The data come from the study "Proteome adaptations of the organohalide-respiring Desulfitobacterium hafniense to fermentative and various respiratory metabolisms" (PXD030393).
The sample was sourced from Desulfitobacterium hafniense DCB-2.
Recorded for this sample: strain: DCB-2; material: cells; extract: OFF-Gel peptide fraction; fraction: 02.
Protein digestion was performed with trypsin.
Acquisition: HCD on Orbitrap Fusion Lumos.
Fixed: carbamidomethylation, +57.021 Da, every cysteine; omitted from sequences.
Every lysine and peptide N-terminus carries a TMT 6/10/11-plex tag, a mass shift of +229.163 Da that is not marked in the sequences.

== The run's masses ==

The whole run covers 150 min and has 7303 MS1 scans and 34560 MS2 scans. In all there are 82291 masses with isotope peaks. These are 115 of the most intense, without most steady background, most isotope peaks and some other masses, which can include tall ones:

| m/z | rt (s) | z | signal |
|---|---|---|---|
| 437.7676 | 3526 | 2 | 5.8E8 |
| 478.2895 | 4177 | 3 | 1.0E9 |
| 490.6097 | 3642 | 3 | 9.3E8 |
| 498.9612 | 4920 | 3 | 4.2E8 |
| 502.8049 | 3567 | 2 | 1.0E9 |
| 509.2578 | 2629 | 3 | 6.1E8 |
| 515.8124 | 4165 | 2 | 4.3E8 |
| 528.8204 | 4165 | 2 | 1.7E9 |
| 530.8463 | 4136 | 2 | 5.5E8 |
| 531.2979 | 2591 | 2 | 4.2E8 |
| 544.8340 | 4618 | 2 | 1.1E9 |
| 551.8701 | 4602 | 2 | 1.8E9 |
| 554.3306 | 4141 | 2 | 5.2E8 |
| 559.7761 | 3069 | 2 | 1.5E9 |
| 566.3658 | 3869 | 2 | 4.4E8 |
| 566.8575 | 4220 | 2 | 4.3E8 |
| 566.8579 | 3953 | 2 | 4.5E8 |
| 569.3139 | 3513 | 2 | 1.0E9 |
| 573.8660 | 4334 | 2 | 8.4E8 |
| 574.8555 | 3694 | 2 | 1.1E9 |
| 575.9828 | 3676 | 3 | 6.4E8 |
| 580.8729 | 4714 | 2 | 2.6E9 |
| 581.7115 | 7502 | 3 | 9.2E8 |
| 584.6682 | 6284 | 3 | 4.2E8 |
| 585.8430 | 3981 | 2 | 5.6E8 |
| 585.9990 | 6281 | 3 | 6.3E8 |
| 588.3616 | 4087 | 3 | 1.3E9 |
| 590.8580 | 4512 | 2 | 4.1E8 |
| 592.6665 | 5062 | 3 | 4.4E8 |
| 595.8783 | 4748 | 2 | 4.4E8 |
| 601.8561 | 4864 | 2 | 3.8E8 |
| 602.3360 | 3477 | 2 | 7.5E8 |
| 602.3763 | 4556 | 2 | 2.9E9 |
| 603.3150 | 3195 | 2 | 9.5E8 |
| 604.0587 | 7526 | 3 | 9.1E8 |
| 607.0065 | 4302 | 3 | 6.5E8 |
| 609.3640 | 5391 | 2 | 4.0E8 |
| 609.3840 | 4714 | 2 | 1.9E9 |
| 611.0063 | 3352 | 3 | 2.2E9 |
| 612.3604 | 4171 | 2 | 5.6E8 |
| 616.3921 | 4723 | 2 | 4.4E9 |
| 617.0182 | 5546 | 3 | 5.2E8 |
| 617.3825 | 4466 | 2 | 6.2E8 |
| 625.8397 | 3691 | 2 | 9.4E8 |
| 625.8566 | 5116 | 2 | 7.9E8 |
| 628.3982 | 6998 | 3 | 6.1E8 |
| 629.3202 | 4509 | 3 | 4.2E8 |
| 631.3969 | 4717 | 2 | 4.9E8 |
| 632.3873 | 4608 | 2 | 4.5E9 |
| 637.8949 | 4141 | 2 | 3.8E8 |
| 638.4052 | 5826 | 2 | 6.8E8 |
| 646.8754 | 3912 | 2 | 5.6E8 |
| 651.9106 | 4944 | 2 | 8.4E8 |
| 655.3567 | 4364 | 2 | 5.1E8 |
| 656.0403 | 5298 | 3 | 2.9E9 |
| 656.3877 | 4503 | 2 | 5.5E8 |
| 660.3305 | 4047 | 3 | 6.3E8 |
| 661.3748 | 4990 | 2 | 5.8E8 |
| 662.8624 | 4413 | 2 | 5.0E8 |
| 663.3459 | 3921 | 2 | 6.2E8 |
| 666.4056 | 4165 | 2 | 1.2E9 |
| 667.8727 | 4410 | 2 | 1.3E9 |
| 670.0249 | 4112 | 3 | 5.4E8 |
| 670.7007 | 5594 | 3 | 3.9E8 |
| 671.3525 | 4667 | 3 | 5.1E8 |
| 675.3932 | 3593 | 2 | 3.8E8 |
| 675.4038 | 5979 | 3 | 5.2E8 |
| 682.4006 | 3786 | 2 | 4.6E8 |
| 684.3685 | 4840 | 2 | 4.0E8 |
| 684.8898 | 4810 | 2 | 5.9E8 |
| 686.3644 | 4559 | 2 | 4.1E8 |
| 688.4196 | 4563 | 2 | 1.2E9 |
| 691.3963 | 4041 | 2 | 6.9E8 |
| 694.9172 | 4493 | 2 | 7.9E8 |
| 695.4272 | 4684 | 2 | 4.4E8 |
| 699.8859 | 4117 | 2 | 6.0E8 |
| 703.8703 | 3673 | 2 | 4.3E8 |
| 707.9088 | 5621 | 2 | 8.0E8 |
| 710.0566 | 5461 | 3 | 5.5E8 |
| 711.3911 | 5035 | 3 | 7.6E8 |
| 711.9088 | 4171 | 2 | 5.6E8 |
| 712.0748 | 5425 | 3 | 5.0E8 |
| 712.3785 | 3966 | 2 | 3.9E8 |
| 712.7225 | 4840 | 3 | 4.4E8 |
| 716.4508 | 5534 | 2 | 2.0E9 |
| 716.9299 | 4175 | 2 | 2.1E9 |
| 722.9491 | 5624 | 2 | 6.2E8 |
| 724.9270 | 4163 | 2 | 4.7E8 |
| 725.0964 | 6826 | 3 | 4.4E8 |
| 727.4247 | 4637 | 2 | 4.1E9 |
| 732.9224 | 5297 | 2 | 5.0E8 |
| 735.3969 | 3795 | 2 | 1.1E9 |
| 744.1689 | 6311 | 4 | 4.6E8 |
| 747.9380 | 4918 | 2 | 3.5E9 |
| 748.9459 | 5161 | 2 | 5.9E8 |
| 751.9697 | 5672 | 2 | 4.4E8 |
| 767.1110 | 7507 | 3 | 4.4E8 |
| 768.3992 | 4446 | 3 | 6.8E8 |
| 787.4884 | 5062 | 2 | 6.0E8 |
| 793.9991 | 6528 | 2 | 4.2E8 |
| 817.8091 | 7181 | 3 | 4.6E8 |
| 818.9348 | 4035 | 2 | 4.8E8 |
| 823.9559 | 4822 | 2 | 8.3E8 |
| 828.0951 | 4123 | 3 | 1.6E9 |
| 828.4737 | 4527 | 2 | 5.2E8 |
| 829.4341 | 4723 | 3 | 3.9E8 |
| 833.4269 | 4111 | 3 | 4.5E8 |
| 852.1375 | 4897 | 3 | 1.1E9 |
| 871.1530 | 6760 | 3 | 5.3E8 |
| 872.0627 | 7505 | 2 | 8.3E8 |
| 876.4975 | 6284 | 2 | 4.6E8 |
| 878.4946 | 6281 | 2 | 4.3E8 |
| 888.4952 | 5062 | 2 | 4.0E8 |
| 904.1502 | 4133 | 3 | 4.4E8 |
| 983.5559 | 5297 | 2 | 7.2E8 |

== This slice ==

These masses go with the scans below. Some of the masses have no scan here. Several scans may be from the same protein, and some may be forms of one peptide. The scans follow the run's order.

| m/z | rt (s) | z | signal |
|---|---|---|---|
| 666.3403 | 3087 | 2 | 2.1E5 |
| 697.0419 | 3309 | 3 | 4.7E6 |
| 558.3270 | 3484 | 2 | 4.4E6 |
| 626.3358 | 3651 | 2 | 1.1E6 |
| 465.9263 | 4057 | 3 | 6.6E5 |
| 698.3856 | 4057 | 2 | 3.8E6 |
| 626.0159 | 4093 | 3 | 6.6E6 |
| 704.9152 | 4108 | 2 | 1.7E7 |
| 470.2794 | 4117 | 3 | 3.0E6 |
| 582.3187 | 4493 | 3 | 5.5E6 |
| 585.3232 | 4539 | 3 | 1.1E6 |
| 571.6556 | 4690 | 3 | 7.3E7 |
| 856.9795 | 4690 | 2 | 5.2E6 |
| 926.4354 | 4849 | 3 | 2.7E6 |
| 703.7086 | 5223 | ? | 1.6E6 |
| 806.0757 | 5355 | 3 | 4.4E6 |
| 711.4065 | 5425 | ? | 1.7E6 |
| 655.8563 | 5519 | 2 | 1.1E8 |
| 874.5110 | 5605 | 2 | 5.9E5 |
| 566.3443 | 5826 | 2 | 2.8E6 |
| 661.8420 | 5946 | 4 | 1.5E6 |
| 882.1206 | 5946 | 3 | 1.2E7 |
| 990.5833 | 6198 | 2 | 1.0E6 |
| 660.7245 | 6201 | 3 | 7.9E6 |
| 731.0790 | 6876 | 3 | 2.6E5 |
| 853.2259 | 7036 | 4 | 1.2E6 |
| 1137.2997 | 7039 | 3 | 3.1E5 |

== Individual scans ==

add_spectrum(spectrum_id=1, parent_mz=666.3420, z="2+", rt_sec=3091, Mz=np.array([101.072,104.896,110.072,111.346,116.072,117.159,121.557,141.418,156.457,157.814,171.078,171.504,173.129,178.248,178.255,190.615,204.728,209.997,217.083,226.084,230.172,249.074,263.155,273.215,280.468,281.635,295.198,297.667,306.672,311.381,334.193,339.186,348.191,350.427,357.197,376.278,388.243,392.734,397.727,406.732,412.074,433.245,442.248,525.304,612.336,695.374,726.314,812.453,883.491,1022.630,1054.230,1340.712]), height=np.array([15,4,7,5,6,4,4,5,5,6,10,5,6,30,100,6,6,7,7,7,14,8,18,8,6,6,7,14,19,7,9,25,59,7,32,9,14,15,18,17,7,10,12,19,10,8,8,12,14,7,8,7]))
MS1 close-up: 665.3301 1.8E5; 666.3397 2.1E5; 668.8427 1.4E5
Best match: TGHSTVAVTDD
Est. probability: 99%
Close rivals: nothing close
Ion assignments: 249.074: y2, 388.243: b2, 525.304: b3, 612.336: b4, 357.197: b5++, 812.453: b6, 406.732: b6++, 883.491: b7, 442.248: b7++, 695.374: b5-H2O, 348.191: b5-H2O++, 397.727: b6-H2O++, 433.245: b7-H2O++, 110.072: imm. H, 230.172: intact tag

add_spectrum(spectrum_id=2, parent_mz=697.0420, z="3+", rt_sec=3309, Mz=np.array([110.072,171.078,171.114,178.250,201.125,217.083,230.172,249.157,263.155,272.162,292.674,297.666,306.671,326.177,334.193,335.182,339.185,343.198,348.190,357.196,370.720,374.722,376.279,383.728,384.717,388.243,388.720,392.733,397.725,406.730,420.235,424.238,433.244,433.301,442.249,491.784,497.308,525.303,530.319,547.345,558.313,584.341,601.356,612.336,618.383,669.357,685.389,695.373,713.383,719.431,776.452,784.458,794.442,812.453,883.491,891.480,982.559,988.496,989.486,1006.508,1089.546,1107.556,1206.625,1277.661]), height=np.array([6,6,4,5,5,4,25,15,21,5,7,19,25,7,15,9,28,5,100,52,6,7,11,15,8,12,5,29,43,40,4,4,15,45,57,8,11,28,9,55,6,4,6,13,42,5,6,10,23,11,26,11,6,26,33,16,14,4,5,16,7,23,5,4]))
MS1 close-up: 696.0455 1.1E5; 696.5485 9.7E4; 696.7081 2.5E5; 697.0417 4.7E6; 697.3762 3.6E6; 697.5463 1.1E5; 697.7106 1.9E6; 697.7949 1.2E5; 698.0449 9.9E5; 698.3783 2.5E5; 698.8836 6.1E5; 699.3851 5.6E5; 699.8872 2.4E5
Against scan 1, this peptide measures about 757.43 Da heavier. The peaks in common include that scan's b2, b3, b4, b5++, b6, b6++, b7 and b7++. Moved by the same mass: that scan's y2 to 1006.508 (y8 here).
Best match: TGHSTVAVTDDGTANGK
Est. probability: 99%
Close rivals: nothing close
Ion assignments: 376.279: y1, 433.301: y2, 547.345: y3, 618.383: y4, 719.431: y5, 776.452: y6, 891.480: y7, 1006.508: y8, 1107.556: y9, 1206.625: y10, 1277.661: y11, 388.243: b2, 525.303: b3, 263.155: b3++, 612.336: b4, 306.671: b4++, 713.383: b5, 357.196: b5++, 812.453: b6, 406.730: b6++, 883.491: b7, 442.249: b7++, 982.559: b8, 491.784: b8++, 530.319: y3-NH3, 601.356: y4-NH3, 988.496: y8-H2O, 989.486: y8-NH3, 1089.546: y9-H2O, 297.666: b4-H2O++, 695.373: b5-H2O, 348.190: b5-H2O++, 794.442: b6-H2O, 397.725: b6-H2O++, 433.244: b7-H2O++, 497.308: a3, 584.341: a4, 685.389: a5, 784.458: a6, 171.114: int(VA), 201.125: int(TV), 217.083: int(TD), 272.162: int(TVA), 110.072: imm. H, 230.172: intact tag

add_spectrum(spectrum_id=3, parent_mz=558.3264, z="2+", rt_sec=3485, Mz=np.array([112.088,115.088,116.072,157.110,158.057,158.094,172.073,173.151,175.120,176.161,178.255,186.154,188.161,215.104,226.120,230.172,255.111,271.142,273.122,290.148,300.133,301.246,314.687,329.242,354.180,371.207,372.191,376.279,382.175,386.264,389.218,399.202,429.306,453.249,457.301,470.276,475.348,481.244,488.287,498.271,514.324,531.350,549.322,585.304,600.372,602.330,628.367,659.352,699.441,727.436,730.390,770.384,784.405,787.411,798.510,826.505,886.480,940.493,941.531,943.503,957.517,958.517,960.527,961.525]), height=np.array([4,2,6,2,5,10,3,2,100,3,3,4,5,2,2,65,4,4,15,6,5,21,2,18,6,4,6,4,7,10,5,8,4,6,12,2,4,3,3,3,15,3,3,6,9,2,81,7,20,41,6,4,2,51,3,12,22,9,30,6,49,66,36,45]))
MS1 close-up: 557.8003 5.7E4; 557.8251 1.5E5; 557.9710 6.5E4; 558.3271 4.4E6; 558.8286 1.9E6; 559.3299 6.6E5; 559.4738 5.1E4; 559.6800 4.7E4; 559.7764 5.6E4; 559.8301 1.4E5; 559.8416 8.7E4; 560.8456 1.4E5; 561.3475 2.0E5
Best match: VGAGNVVDR
Est. probability: 99%
Close rivals: nothing close
Ion assignments: 175.120: y1, 290.148: y2, 389.218: y3, 488.287: y4, 602.330: y5, 659.352: y6, 730.390: y7, 787.411: y8, 329.242: b1, 386.264: b2, 457.301: b3, 514.324: b4, 628.367: b5, 727.436: b6, 826.505: b7, 941.531: b8, 157.110: y1-H2O, 158.094: y1-NH3, 273.122: y2-NH3, 371.207: y3-H2O, 372.191: y3-NH3, 470.276: y4-H2O, 585.304: y5-NH3, 770.384: y8-NH3, 301.246: a1, 429.306: a3, 600.372: a5, 699.441: a6, 798.510: a7, 549.322: parent-H2O++, 172.073: int(GN), 215.104: int(VD), 271.142: int(GNV), 300.133: int(GAGN), 112.088: imm. R-NH3, 230.172: intact tag

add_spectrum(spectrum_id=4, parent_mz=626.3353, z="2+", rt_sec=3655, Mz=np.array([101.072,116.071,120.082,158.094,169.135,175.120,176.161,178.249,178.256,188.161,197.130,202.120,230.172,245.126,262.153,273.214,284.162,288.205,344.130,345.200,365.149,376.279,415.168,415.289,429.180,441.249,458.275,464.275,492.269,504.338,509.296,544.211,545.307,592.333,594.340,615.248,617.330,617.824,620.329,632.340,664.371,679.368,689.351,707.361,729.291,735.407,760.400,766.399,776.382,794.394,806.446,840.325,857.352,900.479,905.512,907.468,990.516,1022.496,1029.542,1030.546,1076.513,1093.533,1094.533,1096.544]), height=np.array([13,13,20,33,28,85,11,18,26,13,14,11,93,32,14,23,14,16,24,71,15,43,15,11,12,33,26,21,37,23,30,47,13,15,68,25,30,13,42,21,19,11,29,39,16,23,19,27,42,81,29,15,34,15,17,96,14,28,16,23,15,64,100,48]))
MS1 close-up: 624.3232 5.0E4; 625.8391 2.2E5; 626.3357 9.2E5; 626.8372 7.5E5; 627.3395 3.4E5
Best match: DFQSSPVSR
Est. probability: 99%
Close rivals: nothing close
Ion assignments: 175.120: y1, 262.153: y2, 458.275: y4, 545.307: y5, 632.340: y6, 760.400: y7, 907.468: y8, 345.200: b1, 492.269: b2, 620.329: b3, 707.361: b4, 794.394: b5, 990.516: b7, 158.094: y1-NH3, 245.126: y2-NH3, 441.249: y4-NH3, 689.351: b4-H2O, 776.382: b5-H2O, 464.275: a2, 592.333: a3, 679.368: a4, 766.399: a5, 617.330: parent-H2O++, 617.824: parent-NH3++, 169.135: int(PV-CO), 197.130: int(PV), 284.162: int(SPV), 101.072: imm. Q, 120.082: imm. F, 230.172: intact tag

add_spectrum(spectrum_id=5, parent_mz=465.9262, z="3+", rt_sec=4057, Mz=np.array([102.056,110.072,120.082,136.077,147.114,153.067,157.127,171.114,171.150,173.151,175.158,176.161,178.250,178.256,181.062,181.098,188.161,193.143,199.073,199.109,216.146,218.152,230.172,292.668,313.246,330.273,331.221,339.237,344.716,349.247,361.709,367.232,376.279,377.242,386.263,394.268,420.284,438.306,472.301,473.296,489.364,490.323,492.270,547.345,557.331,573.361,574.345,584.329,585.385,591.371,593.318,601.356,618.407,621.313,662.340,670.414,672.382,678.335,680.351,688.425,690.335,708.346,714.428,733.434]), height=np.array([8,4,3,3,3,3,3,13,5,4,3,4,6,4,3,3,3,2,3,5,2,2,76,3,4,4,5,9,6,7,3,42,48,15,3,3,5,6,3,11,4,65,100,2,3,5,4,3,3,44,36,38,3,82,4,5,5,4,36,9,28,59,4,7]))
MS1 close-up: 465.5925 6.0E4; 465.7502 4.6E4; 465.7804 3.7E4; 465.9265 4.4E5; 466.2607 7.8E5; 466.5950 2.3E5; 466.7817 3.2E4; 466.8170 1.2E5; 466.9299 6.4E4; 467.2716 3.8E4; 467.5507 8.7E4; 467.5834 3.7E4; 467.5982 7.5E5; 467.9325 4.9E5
Best match: FDESPTNK
Est. probability: 99%
Close rivals: nothing close
Ion assignments: 376.279: y1, 490.323: y2, 591.371: y3, 688.425: y4, 344.716: y4++, 377.242: b1, 492.270: b2, 621.313: b3, 708.346: b4, 473.296: y2-NH3, 573.361: y3-H2O, 574.345: y3-NH3, 670.414: y4-H2O, 690.335: b4-H2O, 349.247: a1, 593.318: a3, 680.351: a4, 171.114: int(PT-CO), 181.098: int(PT-H2O), 199.109: int(PT), 102.056: imm. E, 120.082: imm. F, 230.172: intact tag

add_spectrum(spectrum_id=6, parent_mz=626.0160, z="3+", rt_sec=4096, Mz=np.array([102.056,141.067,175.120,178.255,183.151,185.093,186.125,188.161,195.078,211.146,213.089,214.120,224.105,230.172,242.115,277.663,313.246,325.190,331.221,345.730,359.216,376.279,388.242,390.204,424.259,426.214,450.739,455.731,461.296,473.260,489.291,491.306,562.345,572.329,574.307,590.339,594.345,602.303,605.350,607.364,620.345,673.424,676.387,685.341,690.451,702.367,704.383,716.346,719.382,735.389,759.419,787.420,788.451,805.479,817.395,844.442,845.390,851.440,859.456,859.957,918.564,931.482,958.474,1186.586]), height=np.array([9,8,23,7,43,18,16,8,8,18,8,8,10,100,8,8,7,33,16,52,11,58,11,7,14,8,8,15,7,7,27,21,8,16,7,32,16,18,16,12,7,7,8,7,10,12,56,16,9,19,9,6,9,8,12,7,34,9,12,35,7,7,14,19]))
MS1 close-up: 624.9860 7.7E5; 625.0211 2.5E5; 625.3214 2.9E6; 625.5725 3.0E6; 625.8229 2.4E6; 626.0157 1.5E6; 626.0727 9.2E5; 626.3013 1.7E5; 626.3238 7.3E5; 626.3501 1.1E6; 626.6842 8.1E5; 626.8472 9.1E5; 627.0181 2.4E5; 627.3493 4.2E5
Best match: ENENELLDASKR
Est. probability: 99%
Close rivals: nothing close
Ion assignments: 175.120: y1, 690.451: y4, 345.730: y4++, 805.479: y5, 918.564: y6, 759.419: y11++, 359.216: b1, 473.260: b2, 602.303: b3, 716.346: b4, 845.390: b5, 958.474: b6, 1186.586: b8, 673.424: y4-NH3, 788.451: y5-NH3, 331.221: a1, 574.307: a3, 817.395: a5, 620.345: parent-NH3+++, 102.056: imm. E, 230.172: intact tag

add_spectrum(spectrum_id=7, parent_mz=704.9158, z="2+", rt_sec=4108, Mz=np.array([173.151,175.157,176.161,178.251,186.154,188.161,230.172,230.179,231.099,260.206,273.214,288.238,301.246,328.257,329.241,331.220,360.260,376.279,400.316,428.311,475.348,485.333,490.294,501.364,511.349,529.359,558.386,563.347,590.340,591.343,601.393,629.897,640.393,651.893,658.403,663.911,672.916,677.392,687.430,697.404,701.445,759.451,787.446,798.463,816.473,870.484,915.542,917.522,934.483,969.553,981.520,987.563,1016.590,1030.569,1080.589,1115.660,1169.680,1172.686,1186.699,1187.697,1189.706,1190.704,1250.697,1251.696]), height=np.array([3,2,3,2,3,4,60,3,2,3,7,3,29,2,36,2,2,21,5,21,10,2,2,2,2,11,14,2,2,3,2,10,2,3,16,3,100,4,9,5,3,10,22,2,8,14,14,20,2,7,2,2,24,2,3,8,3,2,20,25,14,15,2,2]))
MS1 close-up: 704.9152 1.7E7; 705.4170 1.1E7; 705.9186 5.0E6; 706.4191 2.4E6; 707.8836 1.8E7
Best match: VVTEEM(+15.99)VK
Est. probability: 99%
Close rivals: nothing close
Ion assignments: 376.279: y1, 475.348: y2, 981.520: y6, 1080.589: y7, 329.241: b1, 428.311: b2, 529.359: b3, 658.403: b4, 787.446: b5, 934.483: b6, 558.386: y3-CH4SO, 687.430: y4-CH4SO, 816.473: y5-CH4SO, 917.522: y6-CH4SO, 1016.590: y7-CH4SO, 511.349: b3-H2O, 640.393: b4-H2O, 870.484: b6-CH4SO, 969.553: b7-CH4SO, 301.246: a1, 400.316: a2, 501.364: a3, 759.451: a5, 672.916: parent-CH4SO++, 230.172: intact tag

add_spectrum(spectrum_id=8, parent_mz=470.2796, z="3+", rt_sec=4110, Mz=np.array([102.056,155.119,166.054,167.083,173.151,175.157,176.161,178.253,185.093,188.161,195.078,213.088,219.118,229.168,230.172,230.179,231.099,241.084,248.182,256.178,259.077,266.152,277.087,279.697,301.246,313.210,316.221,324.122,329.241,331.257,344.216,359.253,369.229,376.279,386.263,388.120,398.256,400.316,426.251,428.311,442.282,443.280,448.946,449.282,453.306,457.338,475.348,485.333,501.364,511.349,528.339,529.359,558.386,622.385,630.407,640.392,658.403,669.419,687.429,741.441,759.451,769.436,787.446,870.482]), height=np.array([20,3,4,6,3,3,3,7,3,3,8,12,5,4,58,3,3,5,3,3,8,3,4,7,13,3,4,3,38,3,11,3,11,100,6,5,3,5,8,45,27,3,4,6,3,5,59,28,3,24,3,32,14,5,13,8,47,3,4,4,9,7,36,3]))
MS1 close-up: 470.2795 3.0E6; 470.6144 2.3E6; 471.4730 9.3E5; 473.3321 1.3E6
The same neutral mass as scan 7, in a different charge state and at about the same time. Shared peaks include that scan's b1, b2, b3, b4, b5, y1 and y2.
Best match: VVTEEM(+15.99)VK
Est. probability: 99%
Close rivals: nothing close
Ion assignments: 376.279: y1, 475.348: y2, 622.385: y3, 329.241: b1, 428.311: b2, 529.359: b3, 658.403: b4, 787.446: b5, 359.253: y1-NH3, 457.338: y2-H2O, 558.386: y3-CH4SO, 687.429: y4-CH4SO, 511.349: b3-H2O, 640.392: b4-H2O, 769.436: b5-H2O, 870.482: b6-CH4SO, 301.246: a1, 400.316: a2, 501.364: a3, 630.407: a4, 759.451: a5, 448.946: parent-CH4SO+++, 213.088: int(TE-H2O), 231.099: int(TE), 259.077: int(EM(+15.99)-H2O), 277.087: int(EM(+15.99)), 102.056: imm. E, 230.172: intact tag, 449.282: parent-CH4SO+++ isotope

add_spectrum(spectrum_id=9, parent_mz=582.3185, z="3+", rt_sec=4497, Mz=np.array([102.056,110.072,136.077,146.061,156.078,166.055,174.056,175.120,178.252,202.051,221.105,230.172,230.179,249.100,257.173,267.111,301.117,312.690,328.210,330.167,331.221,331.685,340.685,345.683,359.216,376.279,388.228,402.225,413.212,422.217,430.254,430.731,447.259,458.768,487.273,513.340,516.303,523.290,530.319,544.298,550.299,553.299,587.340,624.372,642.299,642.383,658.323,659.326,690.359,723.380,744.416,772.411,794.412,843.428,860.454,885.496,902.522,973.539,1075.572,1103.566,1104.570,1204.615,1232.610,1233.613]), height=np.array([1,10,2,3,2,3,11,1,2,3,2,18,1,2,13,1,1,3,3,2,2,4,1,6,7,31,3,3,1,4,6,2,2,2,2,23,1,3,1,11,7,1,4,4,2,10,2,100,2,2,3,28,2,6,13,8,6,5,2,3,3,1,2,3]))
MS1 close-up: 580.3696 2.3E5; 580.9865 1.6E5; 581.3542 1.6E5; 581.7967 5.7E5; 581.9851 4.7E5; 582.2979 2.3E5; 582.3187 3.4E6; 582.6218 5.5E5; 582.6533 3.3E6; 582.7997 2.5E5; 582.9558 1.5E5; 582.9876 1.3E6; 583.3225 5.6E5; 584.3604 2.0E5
Best match: EANDIIW(+31.99)EHK
Est. probability: 90%
Close rivals: nothing close
Ion assignments: 376.279: y1, 513.340: y2, 257.173: y2++, 642.383: y3, 860.454: y4, 430.731: y4++, 973.539: y5, 487.273: y5++, 359.216: b1, 430.254: b2, 544.298: b3, 659.326: b4, 772.411: b5, 885.496: b6, 1103.566: b7, 1232.610: b8, 624.372: y3-H2O, 312.690: y3-H2O++, 843.428: y4-NH3, 422.217: y4-NH3++, 642.299: b4-NH3, 331.221: a1, 516.303: a3, 744.416: a5, 1075.572: a7, 1204.615: a8, 249.100: int(EH-H2O), 267.111: int(EH), 301.117: int(AND), 102.056: imm. E, 110.072: imm. H, 230.172: intact tag, 1104.570: b7 isotope

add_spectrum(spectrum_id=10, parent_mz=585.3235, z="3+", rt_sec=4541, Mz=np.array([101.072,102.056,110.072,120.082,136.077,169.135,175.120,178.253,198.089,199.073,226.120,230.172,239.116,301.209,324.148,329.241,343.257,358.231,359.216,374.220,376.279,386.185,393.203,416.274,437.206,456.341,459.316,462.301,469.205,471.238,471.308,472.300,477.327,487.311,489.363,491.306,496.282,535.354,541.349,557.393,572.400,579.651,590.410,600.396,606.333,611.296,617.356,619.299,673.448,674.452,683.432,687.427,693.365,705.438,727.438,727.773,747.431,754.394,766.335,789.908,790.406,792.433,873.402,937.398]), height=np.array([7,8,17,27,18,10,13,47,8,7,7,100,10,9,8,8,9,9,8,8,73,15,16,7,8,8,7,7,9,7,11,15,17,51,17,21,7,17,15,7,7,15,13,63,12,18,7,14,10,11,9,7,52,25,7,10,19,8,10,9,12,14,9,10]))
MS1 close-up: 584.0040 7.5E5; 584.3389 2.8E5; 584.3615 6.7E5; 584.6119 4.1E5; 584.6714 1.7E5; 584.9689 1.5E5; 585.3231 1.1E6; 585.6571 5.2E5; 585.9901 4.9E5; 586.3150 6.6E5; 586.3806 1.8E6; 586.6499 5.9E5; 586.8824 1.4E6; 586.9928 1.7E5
Best match: VSAIM(+15.99)QSVSDDK
Est. probability: 99%
Close rivals: nothing close
Ion assignments: 376.279: y1, 491.306: y2, 606.333: y3, 693.365: y4, 792.433: y5, 329.241: b1, 416.274: b2, 487.311: b3, 600.396: b4, 747.431: b5, 683.432: b5-CH4SO, 459.316: a3, 572.400: a4, 579.651: parent-NH3+++, 101.072: imm. Q, 230.172: intact tag

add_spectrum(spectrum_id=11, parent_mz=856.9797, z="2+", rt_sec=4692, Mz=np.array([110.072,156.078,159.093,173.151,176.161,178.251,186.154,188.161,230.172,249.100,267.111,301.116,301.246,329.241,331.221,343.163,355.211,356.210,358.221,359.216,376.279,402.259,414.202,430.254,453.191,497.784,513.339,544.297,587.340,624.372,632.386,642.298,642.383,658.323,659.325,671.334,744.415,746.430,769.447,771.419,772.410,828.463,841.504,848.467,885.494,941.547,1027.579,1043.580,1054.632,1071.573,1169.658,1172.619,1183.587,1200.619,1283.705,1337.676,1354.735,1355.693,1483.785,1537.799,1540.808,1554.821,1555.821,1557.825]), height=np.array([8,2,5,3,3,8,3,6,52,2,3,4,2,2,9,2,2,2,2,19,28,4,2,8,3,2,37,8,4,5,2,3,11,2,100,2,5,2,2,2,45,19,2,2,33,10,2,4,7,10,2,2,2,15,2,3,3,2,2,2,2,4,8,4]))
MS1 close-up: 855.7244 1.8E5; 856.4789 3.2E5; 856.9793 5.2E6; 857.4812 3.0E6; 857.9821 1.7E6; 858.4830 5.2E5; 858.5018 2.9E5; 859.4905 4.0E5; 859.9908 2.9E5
Compared with scan 9, this peptide measures about 31.99 Da lighter. Recurring here: scan 9's b2, b3, b4, b5, b6, y1, y2 and y3. Shifted by that mass: that scan's b7 to 1071.573, b8 to 1200.619, y4 to 828.463, y5 to 941.547.
Best match: EANDIIWEHK
Est. probability: 99%
Close rivals: nothing close
Ion assignments: 376.279: y1, 513.339: y2, 642.383: y3, 828.463: y4, 941.547: y5, 1054.632: y6, 1169.658: y7, 1283.705: y8, 1354.735: y9, 359.216: b1, 430.254: b2, 544.297: b3, 659.325: b4, 772.410: b5, 885.494: b6, 1071.573: b7, 1200.619: b8, 1337.676: b9, 624.372: y3-H2O, 642.298: b4-NH3, 1183.587: b8-NH3, 331.221: a1, 402.259: a2, 744.415: a5, 1043.580: a7, 1172.619: a8, 848.467: parent-NH3++, 249.100: int(EH-H2O), 267.111: int(EH), 301.116: int(AND), 343.163: int(NDI), 414.202: int(ANDI), 453.191: int(WEH), 110.072: imm. H, 159.093: imm. W, 230.172: intact tag

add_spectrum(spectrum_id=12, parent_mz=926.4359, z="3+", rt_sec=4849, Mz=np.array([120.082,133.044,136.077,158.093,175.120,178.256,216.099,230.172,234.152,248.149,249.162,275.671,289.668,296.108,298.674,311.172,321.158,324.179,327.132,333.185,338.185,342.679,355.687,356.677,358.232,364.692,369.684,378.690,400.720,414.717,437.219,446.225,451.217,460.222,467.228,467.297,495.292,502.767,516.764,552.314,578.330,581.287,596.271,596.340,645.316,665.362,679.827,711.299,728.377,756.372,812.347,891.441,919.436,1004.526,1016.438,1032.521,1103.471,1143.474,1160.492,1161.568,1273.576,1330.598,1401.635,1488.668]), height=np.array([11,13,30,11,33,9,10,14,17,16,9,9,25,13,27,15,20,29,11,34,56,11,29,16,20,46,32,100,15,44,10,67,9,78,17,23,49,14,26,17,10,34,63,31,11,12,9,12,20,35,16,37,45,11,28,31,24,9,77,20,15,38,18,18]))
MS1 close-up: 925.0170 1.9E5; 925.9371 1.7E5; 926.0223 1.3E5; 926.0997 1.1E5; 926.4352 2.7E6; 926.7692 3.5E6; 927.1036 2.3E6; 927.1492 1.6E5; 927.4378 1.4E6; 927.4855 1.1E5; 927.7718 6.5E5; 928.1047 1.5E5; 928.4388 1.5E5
Best match: AGHTCYLEQSAGLGSGFTDEEYR
Est. probability: 99%
Close rivals: nothing close
Ion assignments: 175.120: y1, 338.185: y2, 467.228: y3, 596.271: y4, 711.299: y5, 812.347: y6, 1016.438: y8, 1103.471: y9, 1160.492: y10, 1273.576: y11, 1330.598: y12, 1401.635: y13, 1488.668: y14, 358.232: b2, 495.292: b3, 248.149: b3++, 596.340: b4, 298.674: b4++, 756.372: b5, 378.690: b5++, 919.436: b6, 460.222: b6++, 1032.521: b7, 516.764: b7++, 1161.568: b8, 581.287: b8++, 645.316: b9++, 158.093: y1-NH3, 321.158: y2-NH3, 1143.474: y10-NH3, 578.330: b4-H2O, 289.668: b4-H2O++, 369.684: b5-H2O++, 451.217: b6-H2O++, 679.827: b10-H2O++, 467.297: a3, 728.377: a5, 891.441: a6, 1004.526: a7, 216.099: int(QS), 120.082: imm. F, 133.044: imm. C(cam), 136.077: imm. Y, 230.172: intact tag

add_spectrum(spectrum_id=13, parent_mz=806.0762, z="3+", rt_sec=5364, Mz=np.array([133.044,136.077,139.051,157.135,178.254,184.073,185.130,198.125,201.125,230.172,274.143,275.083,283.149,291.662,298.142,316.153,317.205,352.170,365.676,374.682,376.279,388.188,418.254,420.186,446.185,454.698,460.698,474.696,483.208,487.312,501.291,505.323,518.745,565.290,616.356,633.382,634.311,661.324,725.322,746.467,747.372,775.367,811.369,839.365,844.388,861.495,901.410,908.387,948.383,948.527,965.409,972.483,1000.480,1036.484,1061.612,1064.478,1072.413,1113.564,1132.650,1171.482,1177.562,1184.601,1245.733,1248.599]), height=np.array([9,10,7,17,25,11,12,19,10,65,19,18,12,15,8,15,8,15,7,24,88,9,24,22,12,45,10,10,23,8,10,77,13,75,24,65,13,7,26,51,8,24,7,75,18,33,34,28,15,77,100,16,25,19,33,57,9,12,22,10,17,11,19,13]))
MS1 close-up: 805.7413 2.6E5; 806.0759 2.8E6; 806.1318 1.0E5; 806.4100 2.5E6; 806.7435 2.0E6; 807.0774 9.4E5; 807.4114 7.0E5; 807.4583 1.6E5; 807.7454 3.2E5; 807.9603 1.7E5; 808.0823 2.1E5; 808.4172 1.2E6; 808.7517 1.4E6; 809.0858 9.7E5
Best match: STM(+15.99)CNCGVLSISDLQEK
Est. probability: 99%
Close rivals: nothing close
Ion assignments: 376.279: y1, 505.323: y2, 633.382: y3, 746.467: y4, 861.495: y5, 948.527: y6, 1061.612: y7, 317.205: b1, 418.254: b2, 565.290: b3, 725.322: b4, 839.365: b5, 487.312: y2-H2O, 616.356: y3-NH3, 501.291: b3-CH4SO, 661.324: b4-CH4SO, 775.367: b5-CH4SO, 811.369: a5, 201.125: int(LS), 275.083: int(CN), 298.142: int(ISD-H2O), 316.153: int(ISD), 133.044: imm. C(cam), 230.172: intact tag

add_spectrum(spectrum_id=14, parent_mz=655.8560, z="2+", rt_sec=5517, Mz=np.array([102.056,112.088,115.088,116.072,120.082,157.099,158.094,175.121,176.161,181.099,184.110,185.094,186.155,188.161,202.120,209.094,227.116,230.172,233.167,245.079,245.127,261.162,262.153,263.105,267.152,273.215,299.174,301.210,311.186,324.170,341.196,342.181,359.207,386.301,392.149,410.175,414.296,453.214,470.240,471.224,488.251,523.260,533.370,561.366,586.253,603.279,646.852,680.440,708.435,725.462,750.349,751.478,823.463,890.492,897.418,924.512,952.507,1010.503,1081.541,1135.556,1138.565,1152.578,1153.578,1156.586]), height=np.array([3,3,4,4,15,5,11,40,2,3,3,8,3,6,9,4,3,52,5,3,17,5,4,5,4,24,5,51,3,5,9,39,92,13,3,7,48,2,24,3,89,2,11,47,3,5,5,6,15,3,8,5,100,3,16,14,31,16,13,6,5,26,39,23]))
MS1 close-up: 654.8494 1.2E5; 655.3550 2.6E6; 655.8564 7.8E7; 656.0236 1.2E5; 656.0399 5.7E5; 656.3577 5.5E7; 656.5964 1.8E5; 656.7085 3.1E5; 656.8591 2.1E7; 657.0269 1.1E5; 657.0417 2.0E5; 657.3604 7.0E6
Best match: ALFFDEPSR
Est. probability: 99%
Close rivals: nothing close
Ion assignments: 175.121: y1, 262.153: y2, 359.207: y3, 488.251: y4, 603.279: y5, 750.349: y6, 897.418: y7, 1010.503: y8, 301.210: b1, 414.296: b2, 561.366: b3, 708.435: b4, 823.463: b5, 952.507: b6, 158.094: y1-NH3, 245.127: y2-NH3, 341.196: y3-H2O, 342.181: y3-NH3, 470.240: y4-H2O, 471.224: y4-NH3, 586.253: y5-NH3, 273.215: a1, 386.301: a2, 533.370: a3, 680.440: a4, 924.512: a6, 646.852: parent-H2O++, 157.099: int(PS-CO), 185.094: int(PS), 233.167: int(LF-CO), 245.079: int(DE), 261.162: int(LF), 263.105: int(FD), 392.149: int(FDE), 410.175: int(FFD), 523.260: int(LFFD), 102.056: imm. E, 112.088: imm. R-NH3, 120.082: imm. F, 230.172: intact tag

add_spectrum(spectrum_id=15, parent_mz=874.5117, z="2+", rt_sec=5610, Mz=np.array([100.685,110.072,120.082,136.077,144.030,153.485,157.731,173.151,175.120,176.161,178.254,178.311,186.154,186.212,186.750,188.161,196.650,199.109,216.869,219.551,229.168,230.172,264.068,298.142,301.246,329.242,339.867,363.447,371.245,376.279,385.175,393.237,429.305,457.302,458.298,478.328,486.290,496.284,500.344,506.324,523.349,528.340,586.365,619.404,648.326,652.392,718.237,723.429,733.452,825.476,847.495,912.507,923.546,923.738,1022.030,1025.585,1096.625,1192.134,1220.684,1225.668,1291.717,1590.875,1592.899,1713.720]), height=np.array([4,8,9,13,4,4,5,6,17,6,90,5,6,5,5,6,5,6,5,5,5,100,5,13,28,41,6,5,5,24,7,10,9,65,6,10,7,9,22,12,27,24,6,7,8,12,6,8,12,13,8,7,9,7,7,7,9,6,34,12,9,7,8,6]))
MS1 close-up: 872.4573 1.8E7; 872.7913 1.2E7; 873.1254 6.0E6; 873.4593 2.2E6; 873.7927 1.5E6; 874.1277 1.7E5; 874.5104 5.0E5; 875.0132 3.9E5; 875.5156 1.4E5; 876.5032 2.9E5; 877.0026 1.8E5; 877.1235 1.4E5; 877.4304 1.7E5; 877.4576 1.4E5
Best match: VQAPAESLAEFK
Est. probability: 99%
Close rivals: nothing close
Ion assignments: 376.279: y1, 523.349: y2, 652.392: y3, 723.429: y4, 923.546: y6, 1220.684: y9, 1291.717: y10, 329.242: b1, 457.302: b2, 528.340: b3, 825.476: b6, 912.507: b7, 1025.585: b8, 1096.625: b9, 1225.668: b10, 506.324: y2-NH3, 301.246: a1, 429.305: a2, 500.344: a3, 298.142: int(PAE), 385.175: int(PAES), 120.082: imm. F, 230.172: intact tag

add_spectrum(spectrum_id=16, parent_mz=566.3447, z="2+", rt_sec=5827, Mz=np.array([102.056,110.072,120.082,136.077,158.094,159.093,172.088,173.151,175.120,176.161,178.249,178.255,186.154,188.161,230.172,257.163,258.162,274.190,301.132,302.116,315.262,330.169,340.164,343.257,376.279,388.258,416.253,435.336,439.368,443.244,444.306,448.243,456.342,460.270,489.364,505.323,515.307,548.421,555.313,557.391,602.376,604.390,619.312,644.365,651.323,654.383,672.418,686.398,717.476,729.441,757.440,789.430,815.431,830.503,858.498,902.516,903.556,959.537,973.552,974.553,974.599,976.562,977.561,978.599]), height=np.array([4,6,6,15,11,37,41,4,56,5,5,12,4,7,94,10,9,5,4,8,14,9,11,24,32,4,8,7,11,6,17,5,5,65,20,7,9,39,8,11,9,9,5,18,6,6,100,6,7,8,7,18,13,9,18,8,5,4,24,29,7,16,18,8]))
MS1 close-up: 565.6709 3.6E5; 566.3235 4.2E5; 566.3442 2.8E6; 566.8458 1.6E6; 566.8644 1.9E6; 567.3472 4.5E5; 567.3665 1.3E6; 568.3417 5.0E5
Best match: ITIDWVR
Est. probability: 99%
Close rivals: nothing close
Ion assignments: 175.120: y1, 274.190: y2, 460.270: y3, 789.430: y6, 343.257: b1, 444.306: b2, 557.391: b3, 672.418: b4, 858.498: b5, 158.094: y1-NH3, 257.163: y2-NH3, 443.244: y3-NH3, 315.262: a1, 830.503: a5, 330.169: int(TID), 159.093: imm. W, 230.172: intact tag

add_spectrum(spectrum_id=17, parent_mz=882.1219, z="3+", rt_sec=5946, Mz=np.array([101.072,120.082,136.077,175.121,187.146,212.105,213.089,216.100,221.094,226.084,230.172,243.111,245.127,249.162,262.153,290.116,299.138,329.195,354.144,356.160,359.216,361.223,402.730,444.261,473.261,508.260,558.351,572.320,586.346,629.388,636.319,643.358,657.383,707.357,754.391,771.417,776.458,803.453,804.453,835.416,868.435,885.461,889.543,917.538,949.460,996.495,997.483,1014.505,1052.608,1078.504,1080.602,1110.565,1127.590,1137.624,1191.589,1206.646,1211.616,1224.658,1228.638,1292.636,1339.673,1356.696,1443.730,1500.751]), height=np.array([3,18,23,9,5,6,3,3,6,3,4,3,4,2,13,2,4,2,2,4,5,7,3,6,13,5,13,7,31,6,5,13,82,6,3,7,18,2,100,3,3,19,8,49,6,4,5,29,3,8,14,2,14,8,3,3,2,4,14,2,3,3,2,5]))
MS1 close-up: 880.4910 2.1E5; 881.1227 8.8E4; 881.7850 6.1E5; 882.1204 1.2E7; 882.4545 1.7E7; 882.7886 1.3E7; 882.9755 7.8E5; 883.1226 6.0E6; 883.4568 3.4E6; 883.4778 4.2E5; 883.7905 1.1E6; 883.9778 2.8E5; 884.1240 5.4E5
Best match: EGGIAFIYGSQTIENQAQM(+15.99)VSR
Est. probability: 99%
Close rivals: nothing close
Ion assignments: 175.121: y1, 262.153: y2, 361.223: y3, 508.260: y4, 636.319: y5, 707.357: y6, 835.416: y7, 949.460: y8, 1078.504: y9, 1191.589: y10, 1292.636: y11, 359.216: b1, 473.261: b3, 586.346: b4, 657.383: b5, 804.453: b6, 917.538: b7, 1080.602: b8, 1137.624: b9, 1224.658: b10, 245.127: y2-NH3, 444.261: y4-CH4SO, 572.320: y5-CH4SO, 643.358: y6-CH4SO, 771.417: y7-CH4SO, 885.461: y8-CH4SO, 1014.505: y9-CH4SO, 1127.590: y10-CH4SO, 1228.638: y11-CH4SO, 1356.696: y12-CH4SO, 1443.730: y13-CH4SO, 1500.751: y14-CH4SO, 1206.646: b10-H2O, 558.351: a4, 629.388: a5, 776.458: a6, 889.543: a7, 1052.608: a8, 216.100: int(SQ), 221.094: int(YG), 243.111: int(NQ), 101.072: imm. Q, 120.082: imm. F, 136.077: imm. Y, 230.172: intact tag

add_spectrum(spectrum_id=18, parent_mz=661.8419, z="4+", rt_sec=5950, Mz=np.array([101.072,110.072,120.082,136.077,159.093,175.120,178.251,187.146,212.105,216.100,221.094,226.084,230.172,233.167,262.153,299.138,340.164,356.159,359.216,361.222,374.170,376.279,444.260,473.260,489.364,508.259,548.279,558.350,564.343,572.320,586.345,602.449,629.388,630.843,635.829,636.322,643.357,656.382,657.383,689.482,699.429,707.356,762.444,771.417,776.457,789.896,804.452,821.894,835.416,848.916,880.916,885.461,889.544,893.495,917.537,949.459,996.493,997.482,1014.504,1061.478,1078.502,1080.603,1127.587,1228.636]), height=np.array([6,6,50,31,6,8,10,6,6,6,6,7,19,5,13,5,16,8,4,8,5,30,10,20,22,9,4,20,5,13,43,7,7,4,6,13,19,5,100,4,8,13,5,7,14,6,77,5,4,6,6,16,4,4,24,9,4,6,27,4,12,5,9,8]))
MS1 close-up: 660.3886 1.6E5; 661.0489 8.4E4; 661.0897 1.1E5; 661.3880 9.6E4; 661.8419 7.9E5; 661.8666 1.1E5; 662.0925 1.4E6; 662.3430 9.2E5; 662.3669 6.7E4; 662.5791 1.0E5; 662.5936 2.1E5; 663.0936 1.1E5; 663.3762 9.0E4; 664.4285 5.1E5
Same neutral mass as scan 17, in a different charge state and at about the same time. The peaks in common include scan 17's y2, y3, y4, y5, y6, y7, y8 and y9.
Best match: EGGIAFIYGSQTIENQAQM(+15.99)VSR
Est. probability: 99%
Close rivals: nothing close
Ion assignments: 175.120: y1, 262.153: y2, 361.222: y3, 508.259: y4, 636.322: y5, 707.356: y6, 835.416: y7, 949.459: y8, 1078.502: y9, 359.216: b1, 473.260: b3, 586.345: b4, 657.383: b5, 804.452: b6, 917.537: b7, 1080.603: b8, 444.260: y4-CH4SO, 572.320: y5-CH4SO, 643.357: y6-CH4SO, 771.417: y7-CH4SO, 885.461: y8-CH4SO, 1014.504: y9-CH4SO, 1061.478: y9-NH3, 1127.587: y10-CH4SO, 1228.636: y11-CH4SO, 558.350: a4, 629.388: a5, 776.457: a6, 889.544: a7, 216.100: int(SQ), 221.094: int(YG), 374.170: int(GSQT), 101.072: imm. Q, 120.082: imm. F, 136.077: imm. Y, 230.172: intact tag

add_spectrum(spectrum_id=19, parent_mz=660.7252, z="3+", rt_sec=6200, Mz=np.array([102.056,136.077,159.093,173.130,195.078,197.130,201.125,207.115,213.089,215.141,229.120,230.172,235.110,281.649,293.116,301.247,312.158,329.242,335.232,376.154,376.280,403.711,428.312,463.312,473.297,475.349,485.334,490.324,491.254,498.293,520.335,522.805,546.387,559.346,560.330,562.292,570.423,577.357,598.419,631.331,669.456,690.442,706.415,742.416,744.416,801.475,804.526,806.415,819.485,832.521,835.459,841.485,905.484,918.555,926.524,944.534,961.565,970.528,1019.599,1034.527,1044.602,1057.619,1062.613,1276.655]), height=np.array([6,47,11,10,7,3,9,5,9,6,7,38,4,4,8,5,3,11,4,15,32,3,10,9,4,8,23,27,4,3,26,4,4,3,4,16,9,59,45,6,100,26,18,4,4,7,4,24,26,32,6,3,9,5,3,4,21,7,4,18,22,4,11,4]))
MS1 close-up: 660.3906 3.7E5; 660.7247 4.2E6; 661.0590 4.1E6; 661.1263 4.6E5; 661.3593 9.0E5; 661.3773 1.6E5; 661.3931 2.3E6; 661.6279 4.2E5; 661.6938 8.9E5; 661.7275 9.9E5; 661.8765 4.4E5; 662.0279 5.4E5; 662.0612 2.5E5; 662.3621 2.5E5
Best match: VVGIAYETVELSNK
Est. probability: 99%
Close rivals: nothing close
Ion assignments: 376.280: y1, 490.324: y2, 577.357: y3, 690.442: y4, 819.485: y5, 918.555: y6, 1019.599: y7, 329.242: b1, 428.312: b2, 485.334: b3, 598.419: b4, 669.456: b5, 832.521: b6, 961.565: b7, 1062.613: b8, 473.297: y2-NH3, 559.346: y3-H2O, 560.330: y3-NH3, 801.475: y5-H2O, 1044.602: b8-H2O, 301.247: a1, 570.423: a4, 804.526: a6, 173.130: int(TV-CO), 201.125: int(TV), 207.115: int(AY-CO), 229.120: int(VE), 235.110: int(AY), 293.116: int(YE), 102.056: imm. E, 136.077: imm. Y, 230.172: intact tag
Looks chimeric with: NM(+15.99)APFVELEWGSK, charge 3, m/z 661.36; its peaks: 463.312: y2, 491.254: b2, 520.335: y3, 562.292: b3, 706.415: y4, 806.415: b5, 835.459: y5, 905.484: b6, 1034.527: b7, 1276.655: b9

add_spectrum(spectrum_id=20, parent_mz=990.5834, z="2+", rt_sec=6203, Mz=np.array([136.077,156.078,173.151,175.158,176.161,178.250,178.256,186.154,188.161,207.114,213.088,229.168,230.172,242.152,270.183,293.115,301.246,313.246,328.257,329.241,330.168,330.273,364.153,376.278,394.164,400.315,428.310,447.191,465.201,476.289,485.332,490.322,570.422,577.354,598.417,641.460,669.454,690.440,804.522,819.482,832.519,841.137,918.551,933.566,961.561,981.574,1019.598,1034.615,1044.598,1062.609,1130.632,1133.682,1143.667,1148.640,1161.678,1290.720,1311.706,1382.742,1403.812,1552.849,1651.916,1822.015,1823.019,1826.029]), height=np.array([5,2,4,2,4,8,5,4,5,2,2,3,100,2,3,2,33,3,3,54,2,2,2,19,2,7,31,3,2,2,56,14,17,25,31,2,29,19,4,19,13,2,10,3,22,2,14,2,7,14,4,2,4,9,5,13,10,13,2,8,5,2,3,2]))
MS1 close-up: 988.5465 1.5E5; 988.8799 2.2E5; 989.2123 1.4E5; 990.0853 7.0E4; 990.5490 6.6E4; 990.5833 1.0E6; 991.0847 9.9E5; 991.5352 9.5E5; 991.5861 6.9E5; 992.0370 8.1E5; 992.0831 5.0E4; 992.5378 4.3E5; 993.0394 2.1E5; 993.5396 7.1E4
Same neutral mass as scan 19, in a different charge state and at about the same time. Recurring here: that scan's b8, y1, y2, y3, y4, y5, y6 and y7.
Best match: VVGIAYETVELSNK
Est. probability: 99%
Close rivals: nothing close
Ion assignments: 376.278: y1, 490.322: y2, 577.354: y3, 690.440: y4, 819.482: y5, 918.551: y6, 1019.598: y7, 1148.640: y8, 1311.706: y9, 1382.742: y10, 1552.849: y12, 1651.916: y13, 329.241: b1, 428.310: b2, 485.332: b3, 598.417: b4, 669.454: b5, 832.519: b6, 961.561: b7, 1062.609: b8, 1161.678: b9, 1290.720: b10, 1403.812: b11, 1130.632: y8-H2O, 1044.598: b8-H2O, 1143.667: b9-H2O, 301.246: a1, 400.315: a2, 570.422: a4, 641.460: a5, 804.522: a6, 933.566: a7, 1034.615: a8, 1133.682: a9, 981.574: parent-H2O++, 242.152: int(GIA), 270.183: int(VGI), 293.115: int(YE), 330.168: int(ETV), 364.153: int(AYE), 394.164: int(YET), 465.201: int(AYET), 136.077: imm. Y, 230.172: intact tag

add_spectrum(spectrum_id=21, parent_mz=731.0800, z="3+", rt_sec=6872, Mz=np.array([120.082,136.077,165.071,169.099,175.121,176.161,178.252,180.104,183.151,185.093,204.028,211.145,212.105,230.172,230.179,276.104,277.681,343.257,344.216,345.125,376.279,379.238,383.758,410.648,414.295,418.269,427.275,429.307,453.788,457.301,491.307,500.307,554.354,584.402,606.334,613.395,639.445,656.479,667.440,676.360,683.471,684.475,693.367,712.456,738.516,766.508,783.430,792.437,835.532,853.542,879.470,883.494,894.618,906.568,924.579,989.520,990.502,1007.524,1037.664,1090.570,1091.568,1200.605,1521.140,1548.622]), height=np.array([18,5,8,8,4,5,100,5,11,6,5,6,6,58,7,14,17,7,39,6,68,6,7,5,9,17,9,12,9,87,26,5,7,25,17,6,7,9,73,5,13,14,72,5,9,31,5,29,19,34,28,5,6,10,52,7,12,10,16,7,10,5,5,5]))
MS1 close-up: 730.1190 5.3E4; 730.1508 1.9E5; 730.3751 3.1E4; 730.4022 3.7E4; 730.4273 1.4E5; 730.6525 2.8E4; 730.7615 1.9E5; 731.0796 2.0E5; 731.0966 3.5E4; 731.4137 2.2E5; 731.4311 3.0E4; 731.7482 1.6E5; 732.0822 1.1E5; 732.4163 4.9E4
Against scan 10, the neutral mass is about 437.27 Da heavier. The peaks in common include that scan's y1, y2, y3, y4 and y5. Moved by the same mass: that scan's b1 to 766.508 (b5 here), b2 to 853.542 (b6 here), b3 to 924.579 (b7 here), b4 to 1037.664 (b8 here).
Best match: NIPLVSAIM(+15.99)QSVSDDK
Est. probability: 99%
Close rivals: nothing close
Ion assignments: 376.279: y1, 491.307: y2, 606.334: y3, 693.367: y4, 792.437: y5, 879.470: y6, 1007.524: y7, 344.216: b1, 457.301: b2, 554.354: b3, 667.440: b4, 766.508: b5, 853.542: b6, 924.579: b7, 1037.664: b8, 989.520: y7-H2O, 990.502: y7-NH3, 1090.570: y8-CH4SO, 835.532: b6-H2O, 906.568: b7-H2O, 429.307: a2, 639.445: a4, 738.516: a5, 183.151: int(IP-CO), 211.145: int(IP), 276.104: int(M(+15.99)Q), 230.172: intact tag

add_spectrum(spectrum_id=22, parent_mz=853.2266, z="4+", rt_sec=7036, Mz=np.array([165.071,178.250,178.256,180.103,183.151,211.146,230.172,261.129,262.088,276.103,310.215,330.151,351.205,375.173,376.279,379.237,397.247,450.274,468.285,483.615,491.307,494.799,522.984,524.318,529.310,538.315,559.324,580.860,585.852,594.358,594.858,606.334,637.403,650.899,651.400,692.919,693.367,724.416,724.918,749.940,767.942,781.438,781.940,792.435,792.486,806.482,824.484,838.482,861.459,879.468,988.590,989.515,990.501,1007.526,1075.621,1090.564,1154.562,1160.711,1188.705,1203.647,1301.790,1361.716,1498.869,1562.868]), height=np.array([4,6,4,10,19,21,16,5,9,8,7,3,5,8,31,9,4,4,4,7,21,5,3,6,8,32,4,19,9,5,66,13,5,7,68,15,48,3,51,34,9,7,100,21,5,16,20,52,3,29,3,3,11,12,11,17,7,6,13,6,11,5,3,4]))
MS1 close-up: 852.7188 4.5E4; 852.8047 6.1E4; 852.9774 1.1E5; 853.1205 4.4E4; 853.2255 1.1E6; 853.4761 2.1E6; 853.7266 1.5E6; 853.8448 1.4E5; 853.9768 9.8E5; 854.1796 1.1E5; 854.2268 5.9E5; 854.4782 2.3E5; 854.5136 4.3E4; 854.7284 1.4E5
Relative to scan 21, the neutral mass is about 1218.66 Da heavier. Shared peaks include scan 21's y1, y2, y3, y4, y5, y6 and y7. Moved by the same mass: that scan's b1 to 1562.868 (b10 here).
Best match: KGEQSSIIM(+15.99)NIPLVSAIM(+15.99)QSVSDDK
Est. probability: 99%
Close rivals: nothing close
Ion assignments: 376.279: y1, 491.307: y2, 606.334: y3, 693.367: y4, 792.435: y5, 879.468: y6, 1007.526: y7, 1154.562: y8, 988.590: b5, 494.799: b5++, 1075.621: b6, 538.315: b6++, 1188.705: b7, 594.858: b7++, 1301.790: b8, 651.400: b8++, 724.918: b9++, 1562.868: b10, 781.940: b10++, 838.482: b11++, 861.459: y6-H2O, 989.515: y7-H2O, 990.501: y7-NH3, 1090.564: y8-CH4SO, 1203.647: y9-CH4SO, 1361.716: y11-CH4SO, 529.310: b6-H2O++, 585.852: b7-H2O++, 1498.869: b10-CH4SO, 1160.711: a7, 183.151: int(IP-CO), 211.146: int(IP), 261.129: int(IM(+15.99)), 262.088: int(M(+15.99)N), 276.103: int(M(+15.99)Q), 310.215: int(PLV), 375.173: int(IM(+15.99)N), 397.247: int(PLVS), 468.285: int(PLVSA), 230.172: intact tag

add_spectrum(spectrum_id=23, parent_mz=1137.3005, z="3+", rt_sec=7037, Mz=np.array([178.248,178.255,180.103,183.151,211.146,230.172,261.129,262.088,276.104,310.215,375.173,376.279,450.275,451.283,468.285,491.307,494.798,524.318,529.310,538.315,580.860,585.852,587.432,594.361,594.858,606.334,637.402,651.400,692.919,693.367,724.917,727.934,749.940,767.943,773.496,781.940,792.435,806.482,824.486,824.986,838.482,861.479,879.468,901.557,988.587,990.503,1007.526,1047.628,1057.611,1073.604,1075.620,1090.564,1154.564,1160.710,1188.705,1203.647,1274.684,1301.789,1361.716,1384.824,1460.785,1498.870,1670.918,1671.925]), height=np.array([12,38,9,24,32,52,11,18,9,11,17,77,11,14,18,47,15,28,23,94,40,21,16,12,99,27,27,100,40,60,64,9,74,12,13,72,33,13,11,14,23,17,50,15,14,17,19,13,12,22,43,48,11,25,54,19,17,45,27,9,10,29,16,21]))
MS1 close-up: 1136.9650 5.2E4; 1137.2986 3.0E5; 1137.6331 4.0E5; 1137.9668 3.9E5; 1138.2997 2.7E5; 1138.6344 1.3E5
Same neutral mass as scan 22, in a different charge state and at about the same time. The peaks in common include scan 22's y1, y2, y3, y4, y5, y6, y7 and y8.
Best match: KGEQSSIIM(+15.99)NIPLVSAIM(+15.99)QSVSDDK
Est. probability: 99%
Close rivals: nothing close
Ion assignments: 376.279: y1, 491.307: y2, 606.334: y3, 693.367: y4, 792.435: y5, 879.468: y6, 1007.526: y7, 1154.564: y8, 587.432: b1, 773.496: b3, 901.557: b4, 451.283: b4++, 988.587: b5, 494.798: b5++, 1075.620: b6, 538.315: b6++, 1188.705: b7, 594.858: b7++, 1301.789: b8, 651.400: b8++, 724.917: b9++, 781.940: b10++, 838.482: b11++, 990.503: y7-NH3, 1090.564: y8-CH4SO, 1203.647: y9-CH4SO, 1274.684: y10-CH4SO, 1361.716: y11-CH4SO, 1460.785: y12-CH4SO, 1670.918: y14-CH4SO, 1057.611: b6-H2O, 529.310: b6-H2O++, 585.852: b7-H2O++, 1384.824: b9-CH4SO, 1498.870: b10-CH4SO, 1047.628: a6, 1160.710: a7, 183.151: int(IP-CO), 211.146: int(IP), 261.129: int(IM(+15.99)), 262.088: int(M(+15.99)N), 276.104: int(M(+15.99)Q), 310.215: int(PLV), 375.173: int(IM(+15.99)N), 468.285: int(PLVSA), 230.172: intact tag, 1671.925: y14-CH4SO isotope

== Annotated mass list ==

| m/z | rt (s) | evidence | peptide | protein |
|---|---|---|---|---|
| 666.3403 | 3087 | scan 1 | TGHSTVAVTDD | IMP dehydrogenase (B8G1I1) |
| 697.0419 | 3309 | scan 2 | TGHSTVAVTDDGTANGK | IMP dehydrogenase (B8G1I1) |
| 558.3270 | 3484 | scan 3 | VGAGNVVDR | IMP dehydrogenase (B8G1I1) |
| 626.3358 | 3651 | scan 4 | DFQSSPVSR | Transport permease protein (B8G1K5) |
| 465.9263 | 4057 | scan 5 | FDESPTNK | IMP dehydrogenase (B8G1I1) |
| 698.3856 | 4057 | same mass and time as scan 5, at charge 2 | FDESPTNK | IMP dehydrogenase (B8G1I1) |
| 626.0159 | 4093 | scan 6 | ENENELLDASKR | IMP dehydrogenase (B8G1I1) |
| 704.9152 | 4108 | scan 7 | VVTEEM(+15.99)VK | Alanine dehydrogenase (B8FRW7) |
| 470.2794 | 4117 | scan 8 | VVTEEM(+15.99)VK | Alanine dehydrogenase (B8FRW7) |
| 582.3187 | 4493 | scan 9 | EANDIIW(+31.99)EHK | IMP dehydrogenase (B8G1I1) |
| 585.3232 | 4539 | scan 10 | VSAIM(+15.99)QSVSDDK | IMP dehydrogenase (B8G1I1) |
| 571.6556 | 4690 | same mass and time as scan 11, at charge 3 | EANDIIWEHK | IMP dehydrogenase (B8G1I1) |
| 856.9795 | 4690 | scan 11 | EANDIIWEHK | IMP dehydrogenase (B8G1I1) |
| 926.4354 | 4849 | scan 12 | AGHTCYLEQSAGLGSGFTDEEYR | Alanine dehydrogenase (B8FRW7) |
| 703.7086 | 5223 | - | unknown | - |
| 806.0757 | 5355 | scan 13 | STM(+15.99)CNCGVLSISDLQEK | a variant or close relative of IMP dehydrogenase (B8G1I1) |
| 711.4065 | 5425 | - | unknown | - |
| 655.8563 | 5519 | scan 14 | ALFFDEPSR | IMP dehydrogenase (B8G1I1) |
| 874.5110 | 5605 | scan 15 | VQAPAESLAEFK | Transport permease protein (B8G1K5) |
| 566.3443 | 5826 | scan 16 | ITIDWVR | IMP dehydrogenase (B8G1I1) |
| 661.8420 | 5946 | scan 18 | EGGIAFIYGSQTIENQAQM(+15.99)VSR | IMP dehydrogenase (B8G1I1) |
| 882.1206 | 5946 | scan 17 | EGGIAFIYGSQTIENQAQM(+15.99)VSR | IMP dehydrogenase (B8G1I1) |
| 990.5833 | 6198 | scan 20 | VVGIAYETVELSNK | Alanine dehydrogenase (B8FRW7) |
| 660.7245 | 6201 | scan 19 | VVGIAYETVELSNK | Alanine dehydrogenase (B8FRW7) |
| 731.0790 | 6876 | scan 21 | NIPLVSAIM(+15.99)QSVSDDK | IMP dehydrogenase (B8G1I1) |
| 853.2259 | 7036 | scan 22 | KGEQSSIIM(+15.99)NIPLVSAIM(+15.99)QSVSDDK | IMP dehydrogenase (B8G1I1) |
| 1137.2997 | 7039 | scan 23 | KGEQSSIIM(+15.99)NIPLVSAIM(+15.99)QSVSDDK | IMP dehydrogenase (B8G1I1) |

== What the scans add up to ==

- Scans 1, 2, 3, 5, 6, 9, 10, 11, 13, 14, 16, 17, 18, 21, 22 and 23: 13 peptides of IMP dehydrogenase (Dhaf_3214, B8G1I1) or of its close relatives.
- Scans 4 and 15: 2 peptides of Transport permease protein (Dhaf_3239, B8G1K5). These scans cover residues 90-98 and 230-241 of its 284 residues.
- Scans 7, 8, 12, 19 and 20: 3 peptides of Alanine dehydrogenase (Dhaf_2068, B8FRW7). These scans cover residues 29-51, 112-125 and 249-256 of its 371 residues.